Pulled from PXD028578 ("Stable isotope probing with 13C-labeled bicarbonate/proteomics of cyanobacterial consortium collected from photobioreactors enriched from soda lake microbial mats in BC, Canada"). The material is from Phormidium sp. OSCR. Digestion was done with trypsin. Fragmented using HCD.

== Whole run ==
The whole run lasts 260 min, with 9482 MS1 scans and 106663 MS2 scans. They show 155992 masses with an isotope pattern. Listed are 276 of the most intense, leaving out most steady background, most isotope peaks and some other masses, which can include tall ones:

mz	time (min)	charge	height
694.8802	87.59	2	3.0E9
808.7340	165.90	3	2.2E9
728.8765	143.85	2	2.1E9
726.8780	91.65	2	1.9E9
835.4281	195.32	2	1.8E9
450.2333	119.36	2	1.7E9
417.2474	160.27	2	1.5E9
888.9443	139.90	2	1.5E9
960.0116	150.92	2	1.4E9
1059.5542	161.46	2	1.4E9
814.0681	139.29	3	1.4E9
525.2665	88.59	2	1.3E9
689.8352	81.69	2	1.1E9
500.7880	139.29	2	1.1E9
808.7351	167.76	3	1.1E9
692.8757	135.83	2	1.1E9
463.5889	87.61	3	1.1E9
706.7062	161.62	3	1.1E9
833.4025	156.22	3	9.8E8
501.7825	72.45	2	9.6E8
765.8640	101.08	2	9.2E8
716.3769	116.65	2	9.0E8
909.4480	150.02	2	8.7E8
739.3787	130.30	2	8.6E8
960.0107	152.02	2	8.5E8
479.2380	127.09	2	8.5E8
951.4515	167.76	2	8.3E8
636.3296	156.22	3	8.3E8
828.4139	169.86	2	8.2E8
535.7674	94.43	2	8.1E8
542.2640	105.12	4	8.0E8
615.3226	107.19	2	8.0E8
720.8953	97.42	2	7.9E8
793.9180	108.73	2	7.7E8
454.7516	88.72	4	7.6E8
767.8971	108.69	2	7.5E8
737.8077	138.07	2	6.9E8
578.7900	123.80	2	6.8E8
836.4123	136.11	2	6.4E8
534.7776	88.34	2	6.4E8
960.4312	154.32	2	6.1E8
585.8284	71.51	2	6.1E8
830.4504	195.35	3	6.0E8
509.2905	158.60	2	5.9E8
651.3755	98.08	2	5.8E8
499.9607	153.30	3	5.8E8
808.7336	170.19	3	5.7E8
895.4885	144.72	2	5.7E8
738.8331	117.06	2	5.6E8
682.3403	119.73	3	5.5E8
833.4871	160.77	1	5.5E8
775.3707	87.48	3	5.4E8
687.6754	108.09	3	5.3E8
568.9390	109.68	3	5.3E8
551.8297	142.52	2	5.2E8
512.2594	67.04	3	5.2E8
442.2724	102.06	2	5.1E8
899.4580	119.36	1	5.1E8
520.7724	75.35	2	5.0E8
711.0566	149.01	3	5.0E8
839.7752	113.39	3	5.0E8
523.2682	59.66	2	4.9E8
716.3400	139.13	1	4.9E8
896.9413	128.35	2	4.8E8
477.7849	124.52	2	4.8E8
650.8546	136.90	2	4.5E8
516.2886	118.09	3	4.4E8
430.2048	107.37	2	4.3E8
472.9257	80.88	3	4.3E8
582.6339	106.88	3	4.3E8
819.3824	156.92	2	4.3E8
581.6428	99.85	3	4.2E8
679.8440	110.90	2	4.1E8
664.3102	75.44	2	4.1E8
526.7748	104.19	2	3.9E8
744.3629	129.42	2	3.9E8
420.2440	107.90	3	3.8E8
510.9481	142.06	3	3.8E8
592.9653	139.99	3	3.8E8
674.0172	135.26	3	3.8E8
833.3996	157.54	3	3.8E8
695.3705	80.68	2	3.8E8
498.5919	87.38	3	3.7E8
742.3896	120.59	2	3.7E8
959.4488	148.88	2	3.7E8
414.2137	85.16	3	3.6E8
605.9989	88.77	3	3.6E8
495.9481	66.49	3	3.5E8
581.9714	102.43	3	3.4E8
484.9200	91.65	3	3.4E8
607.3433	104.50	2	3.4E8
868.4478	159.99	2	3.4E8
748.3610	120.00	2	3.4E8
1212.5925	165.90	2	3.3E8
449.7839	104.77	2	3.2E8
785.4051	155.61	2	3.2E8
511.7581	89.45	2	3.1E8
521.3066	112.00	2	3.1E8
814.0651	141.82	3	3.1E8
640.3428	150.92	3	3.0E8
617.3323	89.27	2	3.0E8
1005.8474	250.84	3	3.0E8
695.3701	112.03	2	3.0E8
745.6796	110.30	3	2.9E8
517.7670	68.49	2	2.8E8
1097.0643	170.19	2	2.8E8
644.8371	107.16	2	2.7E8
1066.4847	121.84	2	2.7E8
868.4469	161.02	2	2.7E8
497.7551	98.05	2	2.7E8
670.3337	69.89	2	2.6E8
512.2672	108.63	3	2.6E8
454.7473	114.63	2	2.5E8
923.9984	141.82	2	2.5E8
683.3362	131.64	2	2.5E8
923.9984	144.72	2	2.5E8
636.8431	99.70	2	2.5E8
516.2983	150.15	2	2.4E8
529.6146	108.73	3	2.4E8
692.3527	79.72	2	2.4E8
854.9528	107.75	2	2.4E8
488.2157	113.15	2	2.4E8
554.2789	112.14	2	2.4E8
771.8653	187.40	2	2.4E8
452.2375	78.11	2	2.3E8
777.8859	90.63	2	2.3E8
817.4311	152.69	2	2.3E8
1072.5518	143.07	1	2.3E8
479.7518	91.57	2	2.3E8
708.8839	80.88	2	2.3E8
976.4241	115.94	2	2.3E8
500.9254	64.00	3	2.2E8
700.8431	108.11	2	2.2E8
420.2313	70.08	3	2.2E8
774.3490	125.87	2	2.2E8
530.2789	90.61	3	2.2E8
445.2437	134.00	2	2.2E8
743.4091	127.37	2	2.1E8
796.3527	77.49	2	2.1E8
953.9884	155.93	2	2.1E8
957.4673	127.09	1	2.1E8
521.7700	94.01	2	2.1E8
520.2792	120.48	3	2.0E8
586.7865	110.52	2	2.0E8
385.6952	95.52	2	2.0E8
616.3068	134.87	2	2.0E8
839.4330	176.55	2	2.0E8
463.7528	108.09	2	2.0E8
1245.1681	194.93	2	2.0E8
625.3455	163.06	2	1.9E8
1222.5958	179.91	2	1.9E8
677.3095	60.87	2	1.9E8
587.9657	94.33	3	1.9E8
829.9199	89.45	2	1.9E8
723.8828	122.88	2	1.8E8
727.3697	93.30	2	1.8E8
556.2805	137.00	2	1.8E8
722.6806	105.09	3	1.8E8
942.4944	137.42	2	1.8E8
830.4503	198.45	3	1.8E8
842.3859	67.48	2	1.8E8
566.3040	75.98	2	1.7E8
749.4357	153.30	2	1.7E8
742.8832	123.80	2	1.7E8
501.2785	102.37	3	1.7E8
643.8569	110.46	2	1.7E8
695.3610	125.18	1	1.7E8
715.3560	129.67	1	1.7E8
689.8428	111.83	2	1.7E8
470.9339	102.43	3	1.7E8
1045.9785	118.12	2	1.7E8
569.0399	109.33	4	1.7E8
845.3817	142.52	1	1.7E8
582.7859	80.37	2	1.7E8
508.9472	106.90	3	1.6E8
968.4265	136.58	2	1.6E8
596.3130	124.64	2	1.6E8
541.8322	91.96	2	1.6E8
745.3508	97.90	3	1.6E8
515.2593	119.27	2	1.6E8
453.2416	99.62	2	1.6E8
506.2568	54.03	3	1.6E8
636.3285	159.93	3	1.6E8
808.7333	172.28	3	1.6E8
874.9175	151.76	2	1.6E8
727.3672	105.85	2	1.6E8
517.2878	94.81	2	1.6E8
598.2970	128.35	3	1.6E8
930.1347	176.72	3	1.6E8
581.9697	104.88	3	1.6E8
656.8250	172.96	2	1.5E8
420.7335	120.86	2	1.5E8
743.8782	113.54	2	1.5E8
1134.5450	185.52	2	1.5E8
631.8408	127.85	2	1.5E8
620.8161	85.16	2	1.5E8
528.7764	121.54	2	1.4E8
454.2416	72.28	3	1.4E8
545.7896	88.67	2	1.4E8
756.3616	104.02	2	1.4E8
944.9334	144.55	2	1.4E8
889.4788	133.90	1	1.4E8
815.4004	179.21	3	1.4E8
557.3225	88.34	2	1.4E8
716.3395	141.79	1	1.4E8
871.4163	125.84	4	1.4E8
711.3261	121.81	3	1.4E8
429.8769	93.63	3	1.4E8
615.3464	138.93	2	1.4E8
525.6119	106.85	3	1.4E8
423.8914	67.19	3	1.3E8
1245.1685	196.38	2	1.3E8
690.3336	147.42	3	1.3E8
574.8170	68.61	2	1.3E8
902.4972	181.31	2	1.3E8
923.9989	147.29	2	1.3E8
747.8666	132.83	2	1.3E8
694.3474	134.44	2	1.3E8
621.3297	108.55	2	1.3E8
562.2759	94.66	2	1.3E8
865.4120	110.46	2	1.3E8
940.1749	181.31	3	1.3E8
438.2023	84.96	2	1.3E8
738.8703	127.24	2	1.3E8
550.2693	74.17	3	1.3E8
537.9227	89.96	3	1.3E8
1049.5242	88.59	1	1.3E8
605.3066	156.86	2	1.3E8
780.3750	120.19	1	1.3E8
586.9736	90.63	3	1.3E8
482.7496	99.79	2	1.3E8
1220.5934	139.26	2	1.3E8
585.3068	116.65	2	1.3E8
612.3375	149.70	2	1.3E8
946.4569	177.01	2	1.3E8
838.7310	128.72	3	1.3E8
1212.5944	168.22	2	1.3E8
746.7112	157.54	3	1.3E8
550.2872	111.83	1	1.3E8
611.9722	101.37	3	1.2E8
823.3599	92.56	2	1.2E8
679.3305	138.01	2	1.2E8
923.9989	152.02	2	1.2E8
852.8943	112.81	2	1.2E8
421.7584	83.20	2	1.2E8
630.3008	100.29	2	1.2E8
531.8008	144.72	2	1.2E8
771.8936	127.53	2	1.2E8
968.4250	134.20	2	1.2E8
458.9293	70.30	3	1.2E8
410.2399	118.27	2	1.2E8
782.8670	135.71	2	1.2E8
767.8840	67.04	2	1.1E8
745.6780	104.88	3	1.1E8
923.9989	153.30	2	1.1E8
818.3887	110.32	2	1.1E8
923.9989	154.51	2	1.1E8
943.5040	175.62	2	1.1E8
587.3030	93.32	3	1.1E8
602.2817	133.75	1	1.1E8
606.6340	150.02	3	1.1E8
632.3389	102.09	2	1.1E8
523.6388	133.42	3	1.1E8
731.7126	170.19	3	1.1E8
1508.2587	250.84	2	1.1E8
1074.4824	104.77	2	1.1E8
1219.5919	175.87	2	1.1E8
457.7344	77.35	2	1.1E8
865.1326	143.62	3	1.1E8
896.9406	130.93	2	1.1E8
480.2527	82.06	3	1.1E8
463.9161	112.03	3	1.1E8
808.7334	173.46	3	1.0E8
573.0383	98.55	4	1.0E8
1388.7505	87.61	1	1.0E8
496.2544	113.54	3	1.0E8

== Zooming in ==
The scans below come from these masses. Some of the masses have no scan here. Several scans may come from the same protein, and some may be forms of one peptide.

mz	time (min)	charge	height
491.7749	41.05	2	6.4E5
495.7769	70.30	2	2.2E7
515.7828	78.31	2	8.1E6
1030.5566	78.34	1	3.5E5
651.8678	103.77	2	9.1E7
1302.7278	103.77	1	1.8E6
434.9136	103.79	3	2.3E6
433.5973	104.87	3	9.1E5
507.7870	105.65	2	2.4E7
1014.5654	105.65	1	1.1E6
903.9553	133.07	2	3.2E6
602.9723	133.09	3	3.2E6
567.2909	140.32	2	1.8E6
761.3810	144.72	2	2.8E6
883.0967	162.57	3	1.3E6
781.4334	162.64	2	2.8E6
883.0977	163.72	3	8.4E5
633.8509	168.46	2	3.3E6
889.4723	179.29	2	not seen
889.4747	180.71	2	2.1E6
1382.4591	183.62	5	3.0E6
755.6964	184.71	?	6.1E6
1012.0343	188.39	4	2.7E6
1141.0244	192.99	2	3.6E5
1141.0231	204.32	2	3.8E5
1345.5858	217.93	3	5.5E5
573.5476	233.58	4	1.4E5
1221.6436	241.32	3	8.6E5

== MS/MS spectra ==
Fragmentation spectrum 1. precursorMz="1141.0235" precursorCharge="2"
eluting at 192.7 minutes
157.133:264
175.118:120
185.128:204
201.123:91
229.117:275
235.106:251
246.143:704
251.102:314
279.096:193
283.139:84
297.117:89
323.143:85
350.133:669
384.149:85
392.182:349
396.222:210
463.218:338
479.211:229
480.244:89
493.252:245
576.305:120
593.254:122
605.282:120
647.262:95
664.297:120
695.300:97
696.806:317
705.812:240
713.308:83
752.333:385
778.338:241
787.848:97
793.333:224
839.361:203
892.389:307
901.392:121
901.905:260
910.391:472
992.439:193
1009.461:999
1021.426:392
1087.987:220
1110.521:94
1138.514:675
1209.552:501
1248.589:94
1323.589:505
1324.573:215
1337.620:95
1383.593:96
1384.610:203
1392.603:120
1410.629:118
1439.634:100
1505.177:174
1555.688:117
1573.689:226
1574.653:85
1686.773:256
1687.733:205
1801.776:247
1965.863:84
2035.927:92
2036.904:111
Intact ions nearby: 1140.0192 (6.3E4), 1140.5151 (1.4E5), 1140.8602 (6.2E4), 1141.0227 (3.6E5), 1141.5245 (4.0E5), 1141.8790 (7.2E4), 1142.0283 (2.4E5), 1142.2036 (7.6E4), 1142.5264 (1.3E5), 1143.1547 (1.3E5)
Peptide candidates: {"ANHGLSGDSAVEANSYLDYAIN": 0.99}
Identified fragments:
mz,ion
1009.46,b11
246.14,y2
1138.51,b12
350.13,int DYA
1323.59,b14
1209.55,b13
910.39,b10
752.33,b8
392.18,int YLD
463.22,y4-NH3
696.81,b15-H2O++
251.10,int SY
892.39,b10-H2O
229.12,y2-NH3
157.13,int AI-CO
1686.77,b17
235.11,int YA
1801.78,b18
493.25,b5
778.34,b16-H2O++
705.81,b15++
479.21,int SYLD
1573.69,b16
185.13,int AI
839.36,b9
992.44,b11-NH3
279.10,int DY
901.39,b18++
605.28,b13++
1392.60,b15-H2O
1410.63,b15
1555.69,b16-H2O
1110.52,a12
2035.93,b20
201.12,int LS
480.24,y4
323.14,b3

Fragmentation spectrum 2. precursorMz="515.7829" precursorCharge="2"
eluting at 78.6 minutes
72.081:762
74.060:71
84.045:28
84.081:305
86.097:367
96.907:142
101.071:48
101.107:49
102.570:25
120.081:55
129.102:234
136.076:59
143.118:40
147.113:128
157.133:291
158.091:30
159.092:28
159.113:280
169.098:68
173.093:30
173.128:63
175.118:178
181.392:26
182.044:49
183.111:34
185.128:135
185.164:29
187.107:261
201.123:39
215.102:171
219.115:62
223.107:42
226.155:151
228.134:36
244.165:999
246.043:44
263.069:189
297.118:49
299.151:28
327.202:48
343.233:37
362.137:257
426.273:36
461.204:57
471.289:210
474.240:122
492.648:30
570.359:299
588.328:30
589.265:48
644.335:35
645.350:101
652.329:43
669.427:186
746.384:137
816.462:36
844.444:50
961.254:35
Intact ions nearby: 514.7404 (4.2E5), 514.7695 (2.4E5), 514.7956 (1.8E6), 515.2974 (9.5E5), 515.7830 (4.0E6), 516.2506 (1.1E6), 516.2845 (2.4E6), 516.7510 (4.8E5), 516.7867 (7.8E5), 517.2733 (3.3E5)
Peptide candidates: {"VDM[Oxidation]VVGAVPK": 0.99}
Protein: Thioredoxin (Osc7112_1951, K9VFY7, Phormidium nigroviride)
Identified fragments:
mz,ion
244.17,y2
72.08,immonium V
84.08,immonium K-NH3
570.36,y6
187.11,a2
362.14,b3
129.10,y1-H2O
471.29,y5
263.07,int DM[Oxidation]
669.43,y7
215.10,b2
226.16,y2-H2O
147.11,y1
461.20,b4
101.11,immonium K
327.20,int VVGA
343.23,y3
228.13,int VGA
816.46,y8

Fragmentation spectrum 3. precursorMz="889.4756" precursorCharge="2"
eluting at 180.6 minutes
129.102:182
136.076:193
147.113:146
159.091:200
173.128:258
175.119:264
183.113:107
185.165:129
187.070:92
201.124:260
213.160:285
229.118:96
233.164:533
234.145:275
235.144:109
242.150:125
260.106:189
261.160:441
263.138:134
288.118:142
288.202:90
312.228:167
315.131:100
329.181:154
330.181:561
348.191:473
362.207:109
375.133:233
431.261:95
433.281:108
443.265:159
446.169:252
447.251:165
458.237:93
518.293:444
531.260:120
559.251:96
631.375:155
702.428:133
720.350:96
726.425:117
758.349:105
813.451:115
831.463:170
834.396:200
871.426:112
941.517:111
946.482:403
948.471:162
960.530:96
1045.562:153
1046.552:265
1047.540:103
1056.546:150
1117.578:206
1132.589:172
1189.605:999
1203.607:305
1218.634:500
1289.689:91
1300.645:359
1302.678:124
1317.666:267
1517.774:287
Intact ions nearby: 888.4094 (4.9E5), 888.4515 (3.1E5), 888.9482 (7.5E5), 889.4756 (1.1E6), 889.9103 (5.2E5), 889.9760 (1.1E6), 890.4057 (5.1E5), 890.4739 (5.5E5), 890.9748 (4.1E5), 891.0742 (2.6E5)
Peptide candidates: {"FLSLQGSVDEAIANVSK": 0.90}
Identified fragments:
mz,ion
1189.61,y12
330.18,b3-H2O
233.16,a2
348.19,b3
518.29,y5
261.16,b2
946.48,y9
1300.65,y13-NH3
1517.77,y15
234.15,y2
1317.67,y13
201.12,int LS
173.13,int LS-CO
129.10,y1-H2O
1132.59,y11
831.46,y8
447.25,y4
443.27,b4-H2O
631.38,y6
329.18,int SLQ
1045.56,y10
147.11,y1
242.15,int LQ
813.45,y8-H2O
183.11,int LS-H2O

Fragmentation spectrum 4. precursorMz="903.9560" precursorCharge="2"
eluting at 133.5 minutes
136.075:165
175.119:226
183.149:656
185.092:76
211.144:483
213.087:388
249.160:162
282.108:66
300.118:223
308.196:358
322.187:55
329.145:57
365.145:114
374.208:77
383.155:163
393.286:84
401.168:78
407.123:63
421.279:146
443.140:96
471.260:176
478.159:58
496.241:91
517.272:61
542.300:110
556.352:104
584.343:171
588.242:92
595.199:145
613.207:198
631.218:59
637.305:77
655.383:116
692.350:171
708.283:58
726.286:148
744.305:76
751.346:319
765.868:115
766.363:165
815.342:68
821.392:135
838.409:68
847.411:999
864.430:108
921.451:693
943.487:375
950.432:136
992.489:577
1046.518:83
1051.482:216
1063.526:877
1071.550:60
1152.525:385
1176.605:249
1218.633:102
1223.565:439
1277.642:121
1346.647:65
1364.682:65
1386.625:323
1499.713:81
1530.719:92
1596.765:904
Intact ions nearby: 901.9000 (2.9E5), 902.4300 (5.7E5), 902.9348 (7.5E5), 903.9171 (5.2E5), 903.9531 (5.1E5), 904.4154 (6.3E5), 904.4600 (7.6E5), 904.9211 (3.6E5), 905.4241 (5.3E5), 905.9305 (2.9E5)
Peptide candidates: {"LPPLYATTEEGANFQR": 0.99}
Protein: Competence protein ComFB (NIES30_01580, A0A1U7JAM8, Phormidium tenue)
Identified fragments:
mz,ion
847.41,y15++
1596.77,y14
183.15,a2
211.14,b2
1223.57,y11
1152.53,y10
308.20,b3
1386.63,y12
175.12,y1
1051.48,y9
471.26,int PPLY
584.34,b5
692.35,y6
136.08,immonium Y
421.28,b4
950.43,y8
821.39,y7
655.38,b6
542.30,int PPLYA
556.35,a5
393.29,a4
1499.71,y13
374.21,int PLY
838.41,y15-H2O++

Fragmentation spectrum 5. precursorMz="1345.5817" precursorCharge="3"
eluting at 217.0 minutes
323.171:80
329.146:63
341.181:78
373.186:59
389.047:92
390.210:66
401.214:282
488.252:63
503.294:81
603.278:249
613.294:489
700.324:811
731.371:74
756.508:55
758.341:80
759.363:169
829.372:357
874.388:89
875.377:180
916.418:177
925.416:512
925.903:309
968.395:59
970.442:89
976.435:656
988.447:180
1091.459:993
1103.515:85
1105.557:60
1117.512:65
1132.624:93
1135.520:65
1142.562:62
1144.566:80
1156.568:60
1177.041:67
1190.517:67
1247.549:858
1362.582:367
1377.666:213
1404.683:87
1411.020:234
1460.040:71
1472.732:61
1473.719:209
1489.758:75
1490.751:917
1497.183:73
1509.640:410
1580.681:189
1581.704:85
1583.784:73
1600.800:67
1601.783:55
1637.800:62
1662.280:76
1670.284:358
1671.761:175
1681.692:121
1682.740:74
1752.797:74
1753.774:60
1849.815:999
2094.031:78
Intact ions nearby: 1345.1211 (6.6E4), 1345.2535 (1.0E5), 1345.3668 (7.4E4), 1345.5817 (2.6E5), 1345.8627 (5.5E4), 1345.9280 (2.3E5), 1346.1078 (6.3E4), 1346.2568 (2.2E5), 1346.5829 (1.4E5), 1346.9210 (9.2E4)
Peptide candidates: unassigned

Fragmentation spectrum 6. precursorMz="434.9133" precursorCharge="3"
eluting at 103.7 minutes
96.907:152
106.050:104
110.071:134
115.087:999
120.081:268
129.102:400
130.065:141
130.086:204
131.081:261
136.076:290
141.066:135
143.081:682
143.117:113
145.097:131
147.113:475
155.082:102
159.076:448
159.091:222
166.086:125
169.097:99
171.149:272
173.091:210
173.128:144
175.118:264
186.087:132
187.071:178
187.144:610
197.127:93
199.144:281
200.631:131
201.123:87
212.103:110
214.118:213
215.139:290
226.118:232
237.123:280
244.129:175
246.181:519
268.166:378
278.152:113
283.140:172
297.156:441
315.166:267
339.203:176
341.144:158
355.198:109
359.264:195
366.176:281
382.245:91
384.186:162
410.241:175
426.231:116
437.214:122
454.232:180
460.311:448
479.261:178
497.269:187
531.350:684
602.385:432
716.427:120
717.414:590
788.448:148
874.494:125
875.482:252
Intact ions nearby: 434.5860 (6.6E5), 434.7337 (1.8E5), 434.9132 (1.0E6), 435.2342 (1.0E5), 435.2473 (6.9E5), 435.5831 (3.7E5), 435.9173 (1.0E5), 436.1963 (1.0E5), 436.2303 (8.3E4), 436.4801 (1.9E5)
Peptide candidates: {"AAATISAN[Deamidated]AATIVK": 0.98}
Identified fragments:
mz,ion
115.09,a2
531.35,y5
143.08,b2
187.14,int TI-CO
717.41,y7
246.18,y2
147.11,y1
159.08,int SA
460.31,y4
297.16,b4-H2O
602.39,y6
129.10,y1-H2O
215.14,int TI
315.17,b4
131.08,int SA-CO
875.48,y9
226.12,int AAT-H2O
214.12,b3
173.09,int AT
130.09,y1-NH3
359.26,y3
497.27,b6-H2O
187.07,int AN[Deamidated]
410.24,b5-H2O
244.13,int AAT
788.45,y8
173.13,int IS-CO
141.07,int SA-H2O
145.10,int AT-CO
155.08,int AT-H2O
197.13,int TI-H2O
201.12,int IS

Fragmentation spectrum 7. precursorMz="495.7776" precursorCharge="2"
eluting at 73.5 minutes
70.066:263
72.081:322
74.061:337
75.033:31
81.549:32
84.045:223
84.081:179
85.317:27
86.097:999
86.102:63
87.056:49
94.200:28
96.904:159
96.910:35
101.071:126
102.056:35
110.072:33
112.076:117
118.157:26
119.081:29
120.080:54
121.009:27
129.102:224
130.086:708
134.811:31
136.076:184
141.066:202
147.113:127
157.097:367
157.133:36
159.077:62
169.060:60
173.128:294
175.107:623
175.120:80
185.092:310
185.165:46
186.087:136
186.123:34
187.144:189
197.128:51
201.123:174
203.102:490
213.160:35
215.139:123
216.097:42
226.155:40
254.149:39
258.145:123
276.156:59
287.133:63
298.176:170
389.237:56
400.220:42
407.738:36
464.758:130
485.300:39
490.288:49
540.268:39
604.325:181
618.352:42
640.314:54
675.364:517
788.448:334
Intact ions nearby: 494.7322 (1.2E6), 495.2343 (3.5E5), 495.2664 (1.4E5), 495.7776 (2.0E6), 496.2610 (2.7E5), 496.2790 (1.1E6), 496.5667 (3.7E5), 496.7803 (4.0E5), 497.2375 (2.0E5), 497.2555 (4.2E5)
Peptide candidates: {"TTLANTLEK": 0.99}
Protein: Thioredoxin (Osc7112_1951, K9VFY7, Phormidium nigroviride)
Identified fragments:
mz,ion
86.10,immonium L/I
130.09,y1-NH3
175.11,a2
675.36,y6
203.10,b2
74.06,a1
788.45,y7
185.09,b2-H2O
129.10,y1-H2O
84.05,immonium E-H2O
187.14,int TL-CO
604.33,y5
84.08,immonium K-NH3
298.18,b3-H2O
186.09,int AN
147.11,y1
215.14,int TL
258.15,y2-H2O
287.13,int ANT
276.16,y2
389.24,y3
197.13,int TL-H2O
490.29,y4
87.06,immonium N
400.22,int TLAN
216.10,int NT
102.06,immonium E

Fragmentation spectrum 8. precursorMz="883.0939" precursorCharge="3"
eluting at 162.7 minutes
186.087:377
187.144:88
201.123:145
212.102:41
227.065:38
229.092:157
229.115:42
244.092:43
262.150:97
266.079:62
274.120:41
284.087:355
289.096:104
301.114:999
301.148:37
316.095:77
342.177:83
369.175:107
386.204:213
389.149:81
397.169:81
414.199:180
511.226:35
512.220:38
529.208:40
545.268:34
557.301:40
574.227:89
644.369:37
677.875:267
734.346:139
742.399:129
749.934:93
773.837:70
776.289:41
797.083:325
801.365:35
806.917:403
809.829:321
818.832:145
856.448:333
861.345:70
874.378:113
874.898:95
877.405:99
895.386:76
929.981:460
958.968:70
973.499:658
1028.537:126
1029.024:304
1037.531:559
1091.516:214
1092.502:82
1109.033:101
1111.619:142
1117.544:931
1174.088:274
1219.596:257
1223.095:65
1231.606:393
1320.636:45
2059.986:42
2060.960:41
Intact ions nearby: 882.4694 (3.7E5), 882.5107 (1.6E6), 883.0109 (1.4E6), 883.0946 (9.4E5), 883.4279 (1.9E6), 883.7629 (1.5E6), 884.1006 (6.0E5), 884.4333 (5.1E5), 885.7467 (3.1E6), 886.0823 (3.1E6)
Peptide candidates: {"GQDLC[Carbamidomethyl]QSFVEESRPQIEQIIDR": 0.99}
Identified fragments:
mz,ion
301.11,b3
1117.54,y18++
973.50,y16++
1037.53,y17++
929.98,y15++
806.92,y13++
1231.61,y20++
186.09,b2
284.09,b3-NH3
856.45,y14++
1029.02,y17-NH3++
1174.09,y19++
677.88,y11++
386.20,y3-NH3
414.20,b4
1111.62,y9
742.40,y12++
1028.54,y17-H2O++
289.10,int C[Carbamidomethyl]Q
1109.03,y18-NH3++
574.23,b5
389.15,int DLC[Carbamidomethyl]
397.17,b4-NH3
1223.10,y20-NH3++
244.09,int QD
274.12,int LC[Carbamidomethyl]
644.37,y5

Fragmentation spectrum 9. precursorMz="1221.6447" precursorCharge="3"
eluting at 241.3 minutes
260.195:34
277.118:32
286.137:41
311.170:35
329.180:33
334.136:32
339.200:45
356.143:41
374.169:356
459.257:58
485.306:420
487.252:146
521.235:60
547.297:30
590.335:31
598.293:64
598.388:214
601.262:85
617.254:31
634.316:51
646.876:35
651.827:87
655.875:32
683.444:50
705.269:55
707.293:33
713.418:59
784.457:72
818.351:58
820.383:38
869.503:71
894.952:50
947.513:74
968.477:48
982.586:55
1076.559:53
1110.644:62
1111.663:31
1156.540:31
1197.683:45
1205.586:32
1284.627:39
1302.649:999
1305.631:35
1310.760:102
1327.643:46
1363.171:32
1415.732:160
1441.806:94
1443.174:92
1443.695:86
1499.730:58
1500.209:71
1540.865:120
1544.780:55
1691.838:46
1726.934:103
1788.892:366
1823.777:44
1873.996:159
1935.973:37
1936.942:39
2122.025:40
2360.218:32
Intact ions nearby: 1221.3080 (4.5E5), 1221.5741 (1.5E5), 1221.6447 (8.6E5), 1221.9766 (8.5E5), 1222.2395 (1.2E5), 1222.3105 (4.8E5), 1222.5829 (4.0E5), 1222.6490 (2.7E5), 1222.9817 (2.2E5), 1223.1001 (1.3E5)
Peptide candidates: {"KILNTLGELQSLMVGEFPFEIPEEYADLPQLK at M+1": 0.99}
Identified fragments:
mz,ion
1302.65,y11
485.31,y4
1788.89,y15
374.17,int EFP
598.39,y5
1415.73,y12
1874.00,b17
487.25,int PFEI
1540.87,b14
1726.93,b16
1310.76,b12
1441.81,b13
651.83,y11++
947.51,y8
784.46,y7
869.50,b8
1110.64,b10
521.24,int EFPF
713.42,y6
1544.78,y13
705.27,int PEEYAD
982.59,b9
1076.56,y9
894.95,y15++
683.44,b6
968.48,y16++
1691.84,y14
339.20,int LPQ
1197.68,b11
356.14,int PEE
286.14,int VGE
2122.03,y18
1284.63,y11-H2O
1935.97,y16
311.17,int LNT-H2O
646.88,b12-H2O++
260.20,y2
329.18,int LNT
334.14,int GEF
277.12,int EF
2360.22,b21
1205.59,y10
590.34,b11-H2O++

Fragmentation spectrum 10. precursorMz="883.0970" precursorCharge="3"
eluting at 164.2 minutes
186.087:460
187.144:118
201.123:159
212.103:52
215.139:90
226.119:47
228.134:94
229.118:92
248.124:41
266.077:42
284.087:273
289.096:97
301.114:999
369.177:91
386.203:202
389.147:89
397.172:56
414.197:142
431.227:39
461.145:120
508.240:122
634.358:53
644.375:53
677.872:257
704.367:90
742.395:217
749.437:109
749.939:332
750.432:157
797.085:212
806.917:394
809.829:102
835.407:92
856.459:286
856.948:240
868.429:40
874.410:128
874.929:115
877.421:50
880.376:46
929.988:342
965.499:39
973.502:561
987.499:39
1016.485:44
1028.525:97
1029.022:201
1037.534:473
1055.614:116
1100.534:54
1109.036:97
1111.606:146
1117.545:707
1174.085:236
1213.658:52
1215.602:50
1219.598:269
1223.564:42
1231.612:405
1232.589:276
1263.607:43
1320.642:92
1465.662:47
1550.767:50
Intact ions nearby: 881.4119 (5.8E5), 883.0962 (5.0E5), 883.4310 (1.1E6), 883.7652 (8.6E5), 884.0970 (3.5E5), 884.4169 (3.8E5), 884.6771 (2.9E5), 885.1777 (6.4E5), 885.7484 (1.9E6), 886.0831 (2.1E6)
Same precursor as scan 8, but 2 min later. Shared peaks include that scan's y13++, y14++, y15++, y16++, y17++, y18++, y19++ and y20++.
Peptide candidates: {"GQDLC[Carbamidomethyl]QSFVEESRPQIEQIIDR": 0.99}
Identified fragments:
mz,ion
301.11,b3
1117.55,y18++
973.50,y16++
1037.53,y17++
186.09,b2
1231.61,y20++
806.92,y13++
929.99,y15++
856.46,y14++
284.09,b3-NH3
677.87,y11++
1174.09,y19++
742.40,y12++
386.20,y3-NH3
1029.02,y17-NH3++
201.12,int DL-CO
1111.61,y9
414.20,b4
1109.04,y18-NH3++
289.10,int C[Carbamidomethyl]Q
1028.53,y17-H2O++
229.12,int DL
389.15,int DLC[Carbamidomethyl]
397.17,b4-NH3
634.36,y10++
644.38,y5
877.42,precursor-NH3+++
226.12,int PQ

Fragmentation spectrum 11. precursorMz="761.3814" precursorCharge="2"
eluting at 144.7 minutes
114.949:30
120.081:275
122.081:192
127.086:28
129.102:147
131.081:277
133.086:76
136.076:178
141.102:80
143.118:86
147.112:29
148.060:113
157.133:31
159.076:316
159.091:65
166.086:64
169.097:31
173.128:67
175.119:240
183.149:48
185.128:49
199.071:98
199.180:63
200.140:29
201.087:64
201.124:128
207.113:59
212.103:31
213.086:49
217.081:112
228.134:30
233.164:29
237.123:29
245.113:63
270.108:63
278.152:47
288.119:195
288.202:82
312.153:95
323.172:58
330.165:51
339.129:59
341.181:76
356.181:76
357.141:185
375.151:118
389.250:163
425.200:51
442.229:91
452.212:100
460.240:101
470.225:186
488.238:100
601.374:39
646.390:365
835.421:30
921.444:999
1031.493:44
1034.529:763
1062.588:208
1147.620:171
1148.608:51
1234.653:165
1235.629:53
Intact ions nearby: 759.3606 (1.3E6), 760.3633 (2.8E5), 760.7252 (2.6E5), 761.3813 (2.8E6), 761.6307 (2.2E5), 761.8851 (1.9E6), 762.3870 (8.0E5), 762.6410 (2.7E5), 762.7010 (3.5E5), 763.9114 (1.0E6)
Peptide candidates: unidentified

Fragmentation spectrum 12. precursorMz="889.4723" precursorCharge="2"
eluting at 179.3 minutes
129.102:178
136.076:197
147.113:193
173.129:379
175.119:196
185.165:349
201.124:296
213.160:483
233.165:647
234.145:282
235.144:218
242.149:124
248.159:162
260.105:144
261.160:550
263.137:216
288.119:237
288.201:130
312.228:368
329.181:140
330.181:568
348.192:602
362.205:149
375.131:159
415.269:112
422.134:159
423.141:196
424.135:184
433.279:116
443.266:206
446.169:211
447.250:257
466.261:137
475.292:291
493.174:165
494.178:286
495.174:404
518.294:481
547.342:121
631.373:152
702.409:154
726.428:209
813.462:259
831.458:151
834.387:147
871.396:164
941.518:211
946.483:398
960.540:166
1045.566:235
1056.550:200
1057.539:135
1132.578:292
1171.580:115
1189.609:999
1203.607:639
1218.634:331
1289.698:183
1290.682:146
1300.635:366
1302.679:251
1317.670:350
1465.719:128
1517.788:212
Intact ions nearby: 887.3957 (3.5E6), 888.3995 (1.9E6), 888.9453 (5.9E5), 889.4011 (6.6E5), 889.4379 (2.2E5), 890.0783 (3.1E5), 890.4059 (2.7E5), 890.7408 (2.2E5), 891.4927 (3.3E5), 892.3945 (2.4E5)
The same precursor as scan 3. Shared peaks include scan 3's y6, y8, y9, y10, y11, y12, y13 and y15.
Peptide candidates: {"FLSLQGSVDEAIANVSK": 0.99}
Identified fragments:
mz,ion
1189.61,y12
233.17,a2
348.19,b3
330.18,b3-H2O
261.16,b2
518.29,y5
946.48,y9
173.13,int LS-CO
1300.64,y13-NH3
1317.67,y13
201.12,int LS
1132.58,y11
234.15,y2
1045.57,y10
1517.79,y15
443.27,b4-H2O
147.11,y1
129.10,y1-H2O
702.41,y7
631.37,y6
831.46,y8
329.18,int SLQ
242.15,int LQ

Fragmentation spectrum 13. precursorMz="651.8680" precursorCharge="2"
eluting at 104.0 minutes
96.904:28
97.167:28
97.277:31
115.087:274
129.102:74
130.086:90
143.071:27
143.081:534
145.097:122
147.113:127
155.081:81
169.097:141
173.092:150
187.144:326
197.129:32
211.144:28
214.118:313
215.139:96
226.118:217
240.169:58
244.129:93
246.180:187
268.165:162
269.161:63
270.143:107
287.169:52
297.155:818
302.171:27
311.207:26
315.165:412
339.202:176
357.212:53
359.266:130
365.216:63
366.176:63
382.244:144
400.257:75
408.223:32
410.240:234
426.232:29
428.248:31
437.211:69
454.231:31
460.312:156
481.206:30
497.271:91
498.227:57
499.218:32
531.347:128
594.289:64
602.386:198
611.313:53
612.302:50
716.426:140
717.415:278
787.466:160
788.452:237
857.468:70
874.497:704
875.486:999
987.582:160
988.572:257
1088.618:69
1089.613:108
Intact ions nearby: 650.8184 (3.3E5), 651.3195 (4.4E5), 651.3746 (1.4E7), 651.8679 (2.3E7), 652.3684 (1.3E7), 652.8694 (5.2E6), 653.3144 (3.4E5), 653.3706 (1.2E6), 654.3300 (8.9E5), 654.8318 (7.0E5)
The same neutral mass as scan 6, in a different charge state and at about the same time. Shared peaks include that scan's y2, y3, y4, y5, y6, y7, y8 and y9.
Peptide candidates: {"AAATISAN[Deamidated]AATIVK": 0.98}
Identified fragments:
mz,ion
875.49,y9
297.16,b4-H2O
143.08,b2
315.17,b4
187.14,int TI-CO
214.12,b3
717.42,y7
115.09,a2
988.57,y10
788.45,y8
410.24,b5-H2O
226.12,int AAT-H2O
602.39,y6
246.18,y2
460.31,y4
173.09,int AT
359.27,y3
531.35,y5
147.11,y1
145.10,int AT-CO
1089.61,y11
215.14,int TI
244.13,int AAT
497.27,b6-H2O
130.09,y1-NH3
155.08,int AT-H2O
400.26,a5
129.10,y1-H2O
857.47,y9-H2O
357.21,int AATI
287.17,a4
197.13,int TI-H2O
428.25,b5
302.17,int TIS

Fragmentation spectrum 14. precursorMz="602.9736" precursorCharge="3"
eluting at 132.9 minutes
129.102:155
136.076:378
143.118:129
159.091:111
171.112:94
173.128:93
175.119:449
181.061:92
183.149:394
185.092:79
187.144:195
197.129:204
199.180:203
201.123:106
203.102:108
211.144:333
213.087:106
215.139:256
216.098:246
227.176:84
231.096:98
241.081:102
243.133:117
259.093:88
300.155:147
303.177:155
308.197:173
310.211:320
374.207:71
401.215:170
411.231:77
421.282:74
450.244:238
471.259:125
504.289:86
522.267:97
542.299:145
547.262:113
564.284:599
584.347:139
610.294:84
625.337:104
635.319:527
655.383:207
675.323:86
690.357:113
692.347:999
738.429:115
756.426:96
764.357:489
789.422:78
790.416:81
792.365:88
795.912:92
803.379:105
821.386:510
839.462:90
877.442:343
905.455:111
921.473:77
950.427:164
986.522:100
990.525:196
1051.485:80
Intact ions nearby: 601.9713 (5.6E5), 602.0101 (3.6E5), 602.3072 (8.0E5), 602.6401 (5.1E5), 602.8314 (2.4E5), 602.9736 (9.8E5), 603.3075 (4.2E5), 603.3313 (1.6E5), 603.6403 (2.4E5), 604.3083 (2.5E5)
The same neutral mass as scan 4, in a different charge state. The peaks in common include that scan's b4, b5, b6, y1, y6, y7, y8 and y9.
Peptide candidates: {"LPPLYATTEEGANFQR": 0.99}
Protein: Competence protein ComFB (NIES30_01580, A0A1U7JAM8, Phormidium tenue)
Identified fragments:
mz,ion
692.35,y6
564.28,y4
635.32,y5
821.39,y7
175.12,y1
183.15,a2
136.08,immonium Y
211.14,b2
450.24,y3
655.38,b6
308.20,b3
950.43,y8
303.18,y2
542.30,int PPLYA
584.35,b5
471.26,int PPLY
738.43,b7-H2O
547.26,y4-NH3
203.10,int TT
213.09,int TE-H2O
803.38,y7-H2O
241.08,int EE-H2O
986.52,b9
231.10,int TE
756.43,b7
839.46,b8-H2O
259.09,int EE
675.32,y6-NH3
1051.49,y9
185.09,int TT-H2O
421.28,b4
374.21,int PLY

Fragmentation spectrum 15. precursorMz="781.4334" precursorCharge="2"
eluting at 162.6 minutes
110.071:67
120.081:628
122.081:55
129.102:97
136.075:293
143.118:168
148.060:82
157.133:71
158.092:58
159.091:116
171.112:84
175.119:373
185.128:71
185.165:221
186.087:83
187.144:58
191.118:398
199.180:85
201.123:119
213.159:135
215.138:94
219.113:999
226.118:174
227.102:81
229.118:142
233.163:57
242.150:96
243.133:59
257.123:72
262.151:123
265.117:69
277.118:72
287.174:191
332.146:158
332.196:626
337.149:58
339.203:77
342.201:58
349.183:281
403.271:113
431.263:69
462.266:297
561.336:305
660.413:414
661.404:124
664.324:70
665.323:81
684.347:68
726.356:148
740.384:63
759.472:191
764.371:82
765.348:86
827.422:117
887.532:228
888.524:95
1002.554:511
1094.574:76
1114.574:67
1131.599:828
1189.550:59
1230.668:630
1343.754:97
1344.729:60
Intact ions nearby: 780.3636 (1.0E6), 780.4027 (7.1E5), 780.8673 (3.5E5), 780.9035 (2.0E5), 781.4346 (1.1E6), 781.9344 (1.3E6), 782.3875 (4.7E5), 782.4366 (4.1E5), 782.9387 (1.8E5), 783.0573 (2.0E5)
Peptide candidates: {"FAIVEDQVVVLSSR": 0.99}
Identified fragments:
mz,ion
219.11,b2
1131.60,y10
1230.67,y11
120.08,immonium F
332.20,b3
1002.55,y9
191.12,a2
175.12,y1
561.34,y5
462.27,y4
349.18,y3
887.53,y8
185.17,int IV-CO
759.47,y7
229.12,int VE
213.16,int IV
262.15,y2
201.12,int LS
403.27,a4
1343.75,y12
185.13,int AI
157.13,int AI-CO
431.26,b4
1114.57,y10-NH3
158.09,y1-NH3
342.20,int IVE

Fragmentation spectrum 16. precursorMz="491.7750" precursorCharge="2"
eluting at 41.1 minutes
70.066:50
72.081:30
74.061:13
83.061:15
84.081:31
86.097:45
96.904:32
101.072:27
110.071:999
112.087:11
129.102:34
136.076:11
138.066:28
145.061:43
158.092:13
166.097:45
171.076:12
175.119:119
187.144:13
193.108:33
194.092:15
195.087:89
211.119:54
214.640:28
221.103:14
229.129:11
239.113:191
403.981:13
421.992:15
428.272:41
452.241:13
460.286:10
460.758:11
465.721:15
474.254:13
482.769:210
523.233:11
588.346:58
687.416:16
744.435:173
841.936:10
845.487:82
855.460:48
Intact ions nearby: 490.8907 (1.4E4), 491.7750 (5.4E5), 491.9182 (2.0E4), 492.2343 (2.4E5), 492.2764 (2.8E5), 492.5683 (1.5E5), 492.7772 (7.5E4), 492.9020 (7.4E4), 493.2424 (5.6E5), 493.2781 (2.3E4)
Peptide candidates: {"HTGVQTLAR": 0.99}
Protein: Uncharacterized protein (Osc7112_0759, K9VBR8, Phormidium nigroviride)
Identified fragments:
mz,ion
110.07,immonium H
482.77,precursor-H2O++
239.11,b2
744.44,y7
175.12,y1
845.49,y8
588.35,y5
211.12,a2
86.10,immonium L/I
72.08,immonium V
101.07,immonium Q
687.42,y6
221.10,b2-H2O
158.09,y1-NH3
74.06,immonium T
229.13,y2-NH3
112.09,immonium R-NH3
460.29,y4

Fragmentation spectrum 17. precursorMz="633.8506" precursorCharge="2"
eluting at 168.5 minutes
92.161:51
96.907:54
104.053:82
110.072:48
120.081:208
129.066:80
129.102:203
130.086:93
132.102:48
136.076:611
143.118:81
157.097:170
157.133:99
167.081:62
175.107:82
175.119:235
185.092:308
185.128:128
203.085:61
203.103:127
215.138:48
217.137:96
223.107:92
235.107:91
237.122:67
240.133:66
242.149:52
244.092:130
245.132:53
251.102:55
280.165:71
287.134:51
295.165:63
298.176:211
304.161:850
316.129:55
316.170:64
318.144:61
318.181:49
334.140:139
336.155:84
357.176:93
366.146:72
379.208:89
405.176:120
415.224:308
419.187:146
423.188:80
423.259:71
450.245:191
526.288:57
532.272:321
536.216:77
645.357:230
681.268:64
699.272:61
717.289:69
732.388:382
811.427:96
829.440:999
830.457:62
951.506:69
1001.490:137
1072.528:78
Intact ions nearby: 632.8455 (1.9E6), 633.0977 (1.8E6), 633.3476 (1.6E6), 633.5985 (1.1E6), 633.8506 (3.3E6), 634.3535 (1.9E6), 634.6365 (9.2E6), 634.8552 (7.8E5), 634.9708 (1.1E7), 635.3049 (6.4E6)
Compared with scan 7, the neutral mass is about 276.15 Da heavier. The peaks in common include that scan's b2. Moved by the same mass: scan 7's y1 to 423.26 (y3 here), y6 to 951.51 (y8 here).
Peptide candidates: {"TTLANTLEKYL": 0.85, "TTLANTLEKYI": 0.15}
Protein: Thioredoxin (Osc7112_1951, K9VFY7, Phormidium nigroviride)
Identified fragments under the best match:
mz,ion
136.08,immonium Y
185.09,b2-H2O
298.18,b3-H2O
203.10,b2
175.11,a2
423.26,y3
951.51,y8
295.17,y2
132.10,y1

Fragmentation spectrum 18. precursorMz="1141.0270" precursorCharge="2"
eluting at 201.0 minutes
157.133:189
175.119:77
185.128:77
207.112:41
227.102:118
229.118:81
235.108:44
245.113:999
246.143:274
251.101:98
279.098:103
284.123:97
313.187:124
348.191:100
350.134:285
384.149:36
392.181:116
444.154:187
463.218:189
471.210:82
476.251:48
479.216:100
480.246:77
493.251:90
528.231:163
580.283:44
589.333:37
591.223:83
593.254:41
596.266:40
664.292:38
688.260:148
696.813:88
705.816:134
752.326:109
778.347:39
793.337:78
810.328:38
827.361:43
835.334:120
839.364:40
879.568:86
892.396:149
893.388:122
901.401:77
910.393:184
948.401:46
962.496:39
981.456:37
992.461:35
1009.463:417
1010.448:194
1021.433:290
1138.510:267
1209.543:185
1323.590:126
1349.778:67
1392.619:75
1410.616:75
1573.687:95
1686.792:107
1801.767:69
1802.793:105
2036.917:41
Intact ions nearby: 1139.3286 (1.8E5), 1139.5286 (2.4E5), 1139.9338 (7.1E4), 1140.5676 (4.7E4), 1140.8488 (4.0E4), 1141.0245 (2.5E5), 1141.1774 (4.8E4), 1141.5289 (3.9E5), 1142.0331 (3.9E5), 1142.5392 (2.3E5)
Same precursor as scan 1, but 8 min later. Recurring here: that scan's b15, b15++, b16, b17, b18, b18++, y2 and y4.
Peptide candidates: {"ANHGLSGDSAVEANSYLDYAIN": 0.99}
Identified fragments:
mz,ion
1009.46,b11
350.13,int DYA
246.14,y2
1138.51,b12
463.22,y4-NH3
157.13,int AI-CO
1209.54,b13
910.39,b10
892.40,b10-H2O
705.82,b15++
1323.59,b14
893.39,b10-NH3
392.18,int YLD
752.33,b8
1686.79,b17
279.10,int DY
348.19,int YAI
479.22,int SYLD
251.10,int SY
1573.69,b16
493.25,b5
696.81,b15-H2O++
229.12,y2-NH3
185.13,int AI
480.25,y4
901.40,b18++
1392.62,b15-H2O
1410.62,b15
1801.77,b18
580.28,b6
235.11,int YA
207.11,int YA-CO
596.27,b13-H2O++
839.36,b9
778.35,b16-H2O++

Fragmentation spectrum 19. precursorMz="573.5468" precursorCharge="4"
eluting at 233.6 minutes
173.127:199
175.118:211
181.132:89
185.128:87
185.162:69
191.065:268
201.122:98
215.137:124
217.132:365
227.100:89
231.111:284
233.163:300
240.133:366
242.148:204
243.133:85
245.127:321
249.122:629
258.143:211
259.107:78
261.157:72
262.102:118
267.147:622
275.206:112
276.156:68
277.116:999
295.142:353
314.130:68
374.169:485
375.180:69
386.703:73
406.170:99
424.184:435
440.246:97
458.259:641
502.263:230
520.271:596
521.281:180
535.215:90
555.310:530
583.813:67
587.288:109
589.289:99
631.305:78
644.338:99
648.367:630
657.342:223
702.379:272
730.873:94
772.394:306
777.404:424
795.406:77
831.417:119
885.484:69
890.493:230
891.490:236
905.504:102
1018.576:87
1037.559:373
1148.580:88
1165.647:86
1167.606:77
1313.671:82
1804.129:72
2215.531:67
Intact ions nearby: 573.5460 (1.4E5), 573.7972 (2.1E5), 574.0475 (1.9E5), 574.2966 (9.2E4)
Peptide candidates: {"KISEPFEFFEFIEKPFEK": 0.99}
Identified fragments:
mz,ion
458.26,b4
648.37,y5
520.27,y4
555.31,b5
374.17,int EPF
424.18,int FEF
777.40,y6
1037.56,y8
702.38,b6
891.49,y7 isotope
890.49,y7
502.26,y4-H2O
657.34,y10++
258.14,y2-H2O
831.42,b7
440.25,b4-H2O
730.87,y11++
1148.58,y9-H2O
1313.67,y10
276.16,y2
583.81,y9++

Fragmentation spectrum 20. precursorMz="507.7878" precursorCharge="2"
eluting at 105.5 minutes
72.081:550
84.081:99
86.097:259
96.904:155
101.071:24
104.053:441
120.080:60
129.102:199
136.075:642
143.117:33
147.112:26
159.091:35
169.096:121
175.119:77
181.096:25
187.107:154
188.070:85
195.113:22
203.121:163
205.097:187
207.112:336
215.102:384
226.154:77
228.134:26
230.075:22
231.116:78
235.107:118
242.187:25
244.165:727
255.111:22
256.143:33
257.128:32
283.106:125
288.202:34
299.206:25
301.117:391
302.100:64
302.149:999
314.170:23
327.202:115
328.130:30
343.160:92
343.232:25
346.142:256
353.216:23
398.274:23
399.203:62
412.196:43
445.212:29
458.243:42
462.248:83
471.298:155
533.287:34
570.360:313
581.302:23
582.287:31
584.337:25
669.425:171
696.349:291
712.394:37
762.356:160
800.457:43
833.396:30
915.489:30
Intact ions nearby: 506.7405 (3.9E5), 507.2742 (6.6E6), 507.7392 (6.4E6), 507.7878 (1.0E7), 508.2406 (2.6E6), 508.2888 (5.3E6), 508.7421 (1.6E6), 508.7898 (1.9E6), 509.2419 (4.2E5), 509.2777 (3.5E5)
Compared with scan 2, this peptide measures about 15.99 Da lighter. Recurring here: that scan's b2, y1, y2, y3, y5, y6 and y7. Shifted by that mass: scan 2's b3 to 346.14, b4 to 445.21, y8 to 800.46.
Peptide candidates: {"VDMVVGAVPK": 0.99}
Protein: Thioredoxin (Osc7112_1951, K9VFY7, Phormidium nigroviride)
Identified fragments:
mz,ion
244.17,y2
72.08,immonium V
104.05,immonium M
215.10,b2
570.36,y6
346.14,b3
129.10,y1-H2O
669.43,y7
471.30,y5
187.11,a2
327.20,int VVGA
84.08,immonium K-NH3
226.15,y2-H2O
800.46,y8
328.13,b3-H2O
915.49,y9
445.21,b4
228.13,int VGA
147.11,y1
343.23,y3

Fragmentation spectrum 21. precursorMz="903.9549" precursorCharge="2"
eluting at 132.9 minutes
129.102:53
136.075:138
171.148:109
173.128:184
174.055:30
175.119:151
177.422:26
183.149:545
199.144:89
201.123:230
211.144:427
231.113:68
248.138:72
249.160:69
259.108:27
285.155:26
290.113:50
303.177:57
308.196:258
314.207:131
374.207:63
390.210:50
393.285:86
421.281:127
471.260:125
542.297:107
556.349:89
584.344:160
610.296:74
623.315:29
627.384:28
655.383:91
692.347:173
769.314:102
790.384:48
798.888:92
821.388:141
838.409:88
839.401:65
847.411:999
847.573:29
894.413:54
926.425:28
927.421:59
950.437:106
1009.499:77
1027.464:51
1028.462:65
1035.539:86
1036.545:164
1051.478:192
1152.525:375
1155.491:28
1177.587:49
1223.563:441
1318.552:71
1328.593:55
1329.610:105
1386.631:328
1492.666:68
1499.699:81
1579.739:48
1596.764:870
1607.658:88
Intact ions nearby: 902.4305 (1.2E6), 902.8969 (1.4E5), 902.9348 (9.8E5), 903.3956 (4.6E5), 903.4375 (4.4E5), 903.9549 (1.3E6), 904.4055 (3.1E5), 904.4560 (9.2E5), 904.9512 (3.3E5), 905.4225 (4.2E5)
The same precursor as scan 4. Recurring here: scan 4's y8, y9, y10, y11, y12, y13, y14 and y15++.
Peptide candidates: {"LPPLYATTEEGANFQR": 0.99}
Protein: Competence protein ComFB (NIES30_01580, A0A1U7JAM8, Phormidium tenue)
Identified fragments:
mz,ion
847.41,y15++
1596.76,y14
183.15,a2
1223.56,y11
211.14,b2
1152.53,y10
1386.63,y12
308.20,b3
1051.48,y9
692.35,y6
584.34,b5
175.12,y1
821.39,y7
136.08,immonium Y
421.28,b4
471.26,int PPLY
542.30,int PPLYA
950.44,y8
798.89,y14++
655.38,b6
556.35,a5
838.41,y15-H2O++
393.29,a4
1499.70,y13
374.21,int PLY
303.18,y2
1579.74,y14-NH3
627.38,a6

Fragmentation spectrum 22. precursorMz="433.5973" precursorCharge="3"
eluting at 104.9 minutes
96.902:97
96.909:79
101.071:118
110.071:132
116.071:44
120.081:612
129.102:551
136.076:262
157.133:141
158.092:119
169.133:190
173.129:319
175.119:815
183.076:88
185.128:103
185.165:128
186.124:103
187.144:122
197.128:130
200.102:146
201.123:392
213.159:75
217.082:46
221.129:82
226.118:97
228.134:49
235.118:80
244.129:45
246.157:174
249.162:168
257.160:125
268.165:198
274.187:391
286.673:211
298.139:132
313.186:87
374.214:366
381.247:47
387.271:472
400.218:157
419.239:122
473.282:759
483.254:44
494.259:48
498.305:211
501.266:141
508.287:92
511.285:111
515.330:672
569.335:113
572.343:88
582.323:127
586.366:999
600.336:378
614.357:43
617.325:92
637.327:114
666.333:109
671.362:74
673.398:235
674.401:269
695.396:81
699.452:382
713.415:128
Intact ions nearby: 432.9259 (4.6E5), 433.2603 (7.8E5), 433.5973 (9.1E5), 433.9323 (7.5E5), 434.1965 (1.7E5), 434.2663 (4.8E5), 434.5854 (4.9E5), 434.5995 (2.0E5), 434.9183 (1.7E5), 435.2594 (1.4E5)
Peptide candidates: {"VGKDTVLAQIVR": 0.99}
Identified fragments:
mz,ion
586.37,y5
175.12,y1
515.33,y4
129.10,a2
387.27,y3
201.12,int TV
274.19,y2
699.45,y6
600.34,b6
173.13,int TV-CO
498.31,y4-NH3
268.17,b3-NH3
400.22,b4
200.10,int AQ
501.27,b5
157.13,int LA-CO
185.17,int VL-CO
713.42,b7
582.32,b6-H2O
257.16,y2-NH3
158.09,y1-NH3
101.07,immonium Q
569.34,y5-NH3
186.12,int GK
185.13,int LA
572.34,a6
313.19,int LAQ
213.16,int VL
217.08,int DT
483.25,b5-H2O
Probably mixed in: DKPVALSIVQAR, charge 3, m/z 432.93; its peaks: b2 244.13, y2 246.16, y3 374.21, y4 473.28, b5 511.29, y6 673.40

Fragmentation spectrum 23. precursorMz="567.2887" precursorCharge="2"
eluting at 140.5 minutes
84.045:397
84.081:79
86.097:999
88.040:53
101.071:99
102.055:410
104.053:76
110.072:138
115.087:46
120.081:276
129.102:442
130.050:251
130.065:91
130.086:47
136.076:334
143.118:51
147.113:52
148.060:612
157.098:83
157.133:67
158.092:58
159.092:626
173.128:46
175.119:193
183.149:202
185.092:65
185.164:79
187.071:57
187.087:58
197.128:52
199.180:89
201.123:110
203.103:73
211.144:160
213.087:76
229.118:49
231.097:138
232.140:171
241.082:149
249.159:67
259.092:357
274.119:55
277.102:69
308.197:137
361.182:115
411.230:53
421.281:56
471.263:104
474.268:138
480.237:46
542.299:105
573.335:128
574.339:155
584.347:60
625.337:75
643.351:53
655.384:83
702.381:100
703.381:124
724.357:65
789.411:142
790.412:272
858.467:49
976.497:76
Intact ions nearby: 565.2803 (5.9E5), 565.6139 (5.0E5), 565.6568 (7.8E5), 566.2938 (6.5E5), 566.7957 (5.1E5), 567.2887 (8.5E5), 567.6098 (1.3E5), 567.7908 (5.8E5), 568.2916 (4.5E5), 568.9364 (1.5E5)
Relative to scan 21, the neutral mass is about 673.33 Da lighter. Recurring here: that scan's b2, b3, b4, b5 and b6. Moved by the same mass: that scan's y7 to 148.06 (y1 here), y8 to 277.10 (y2 here).
Peptide candidates: {"LPPLYATTEE": 0.99}
Protein: Competence protein ComFB (NIES30_01580, A0A1U7JAM8, Phormidium tenue)
Identified fragments:
mz,ion
86.10,immonium L/I
148.06,y1
102.06,immonium E
84.05,immonium E-H2O
259.09,y2-H2O
136.08,immonium Y
130.05,y1-H2O
183.15,a2
211.14,b2
308.20,b3
542.30,int PPLYA
471.26,int PPLY
655.38,b6
277.10,y2
584.35,b5
421.28,b4

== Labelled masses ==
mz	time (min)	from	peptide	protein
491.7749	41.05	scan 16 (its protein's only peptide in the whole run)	HTGVQTLAR	Uncharacterized protein (K9VBR8) (rests on one peptide)
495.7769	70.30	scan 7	TTLANTLEK	Thioredoxin (K9VFY7)
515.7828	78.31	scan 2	VDM[Oxidation]VVGAVPK	Thioredoxin (K9VFY7)
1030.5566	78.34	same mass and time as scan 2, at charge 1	VDM[Oxidation]VVGAVPK	Thioredoxin (K9VFY7)
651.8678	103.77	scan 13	AAATISAN[Deamidated]AATIVK	-
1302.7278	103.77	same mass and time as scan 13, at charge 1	AAATISAN[Deamidated]AATIVK	-
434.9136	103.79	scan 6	AAATISAN[Deamidated]AATIVK	-
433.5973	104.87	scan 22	VGKDTVLAQIVR	-
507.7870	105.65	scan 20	VDMVVGAVPK	Thioredoxin (K9VFY7)
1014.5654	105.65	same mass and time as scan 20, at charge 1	VDMVVGAVPK	Thioredoxin (K9VFY7)
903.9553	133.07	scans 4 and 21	LPPLYATTEEGANFQR	Competence protein ComFB (A0A1U7JAM8)
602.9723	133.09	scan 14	LPPLYATTEEGANFQR	Competence protein ComFB (A0A1U7JAM8)
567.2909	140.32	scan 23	LPPLYATTEE	Competence protein ComFB (A0A1U7JAM8)
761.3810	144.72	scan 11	unlabelled	-
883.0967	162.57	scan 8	GQDLC[Carbamidomethyl]QSFVEESRPQIEQIIDR	-
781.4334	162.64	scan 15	FAIVEDQVVVLSSR	-
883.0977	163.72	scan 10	GQDLC[Carbamidomethyl]QSFVEESRPQIEQIIDR	-
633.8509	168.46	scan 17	TTLANTLEKYL	Thioredoxin (K9VFY7)
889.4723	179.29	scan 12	FLSLQGSVDEAIANVSK	-
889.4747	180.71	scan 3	FLSLQGSVDEAIANVSK	-
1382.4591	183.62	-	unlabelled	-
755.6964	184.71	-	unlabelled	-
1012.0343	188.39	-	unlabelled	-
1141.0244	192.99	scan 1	ANHGLSGDSAVEANSYLDYAIN	-
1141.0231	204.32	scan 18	ANHGLSGDSAVEANSYLDYAIN	-
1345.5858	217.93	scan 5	unlabelled	-
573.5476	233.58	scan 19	KISEPFEFFEFIEKPFEK	-
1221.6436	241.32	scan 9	KILNTLGELQSLMVGEFPFEIPEEYADLPQLK at M+1	-

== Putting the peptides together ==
- Scans 2, 7, 17 and 20: 3 peptides of Thioredoxin (Osc7112_1951, K9VFY7, Phormidium nigroviride). These scans cover residues 87-107 of its 107 residues.
- Scans 4, 14, 21 and 23: 2 peptides of Competence protein ComFB (NIES30_01580, A0A1U7JAM8, Phormidium tenue). These scans cover residues 102-117 of its 181 residues.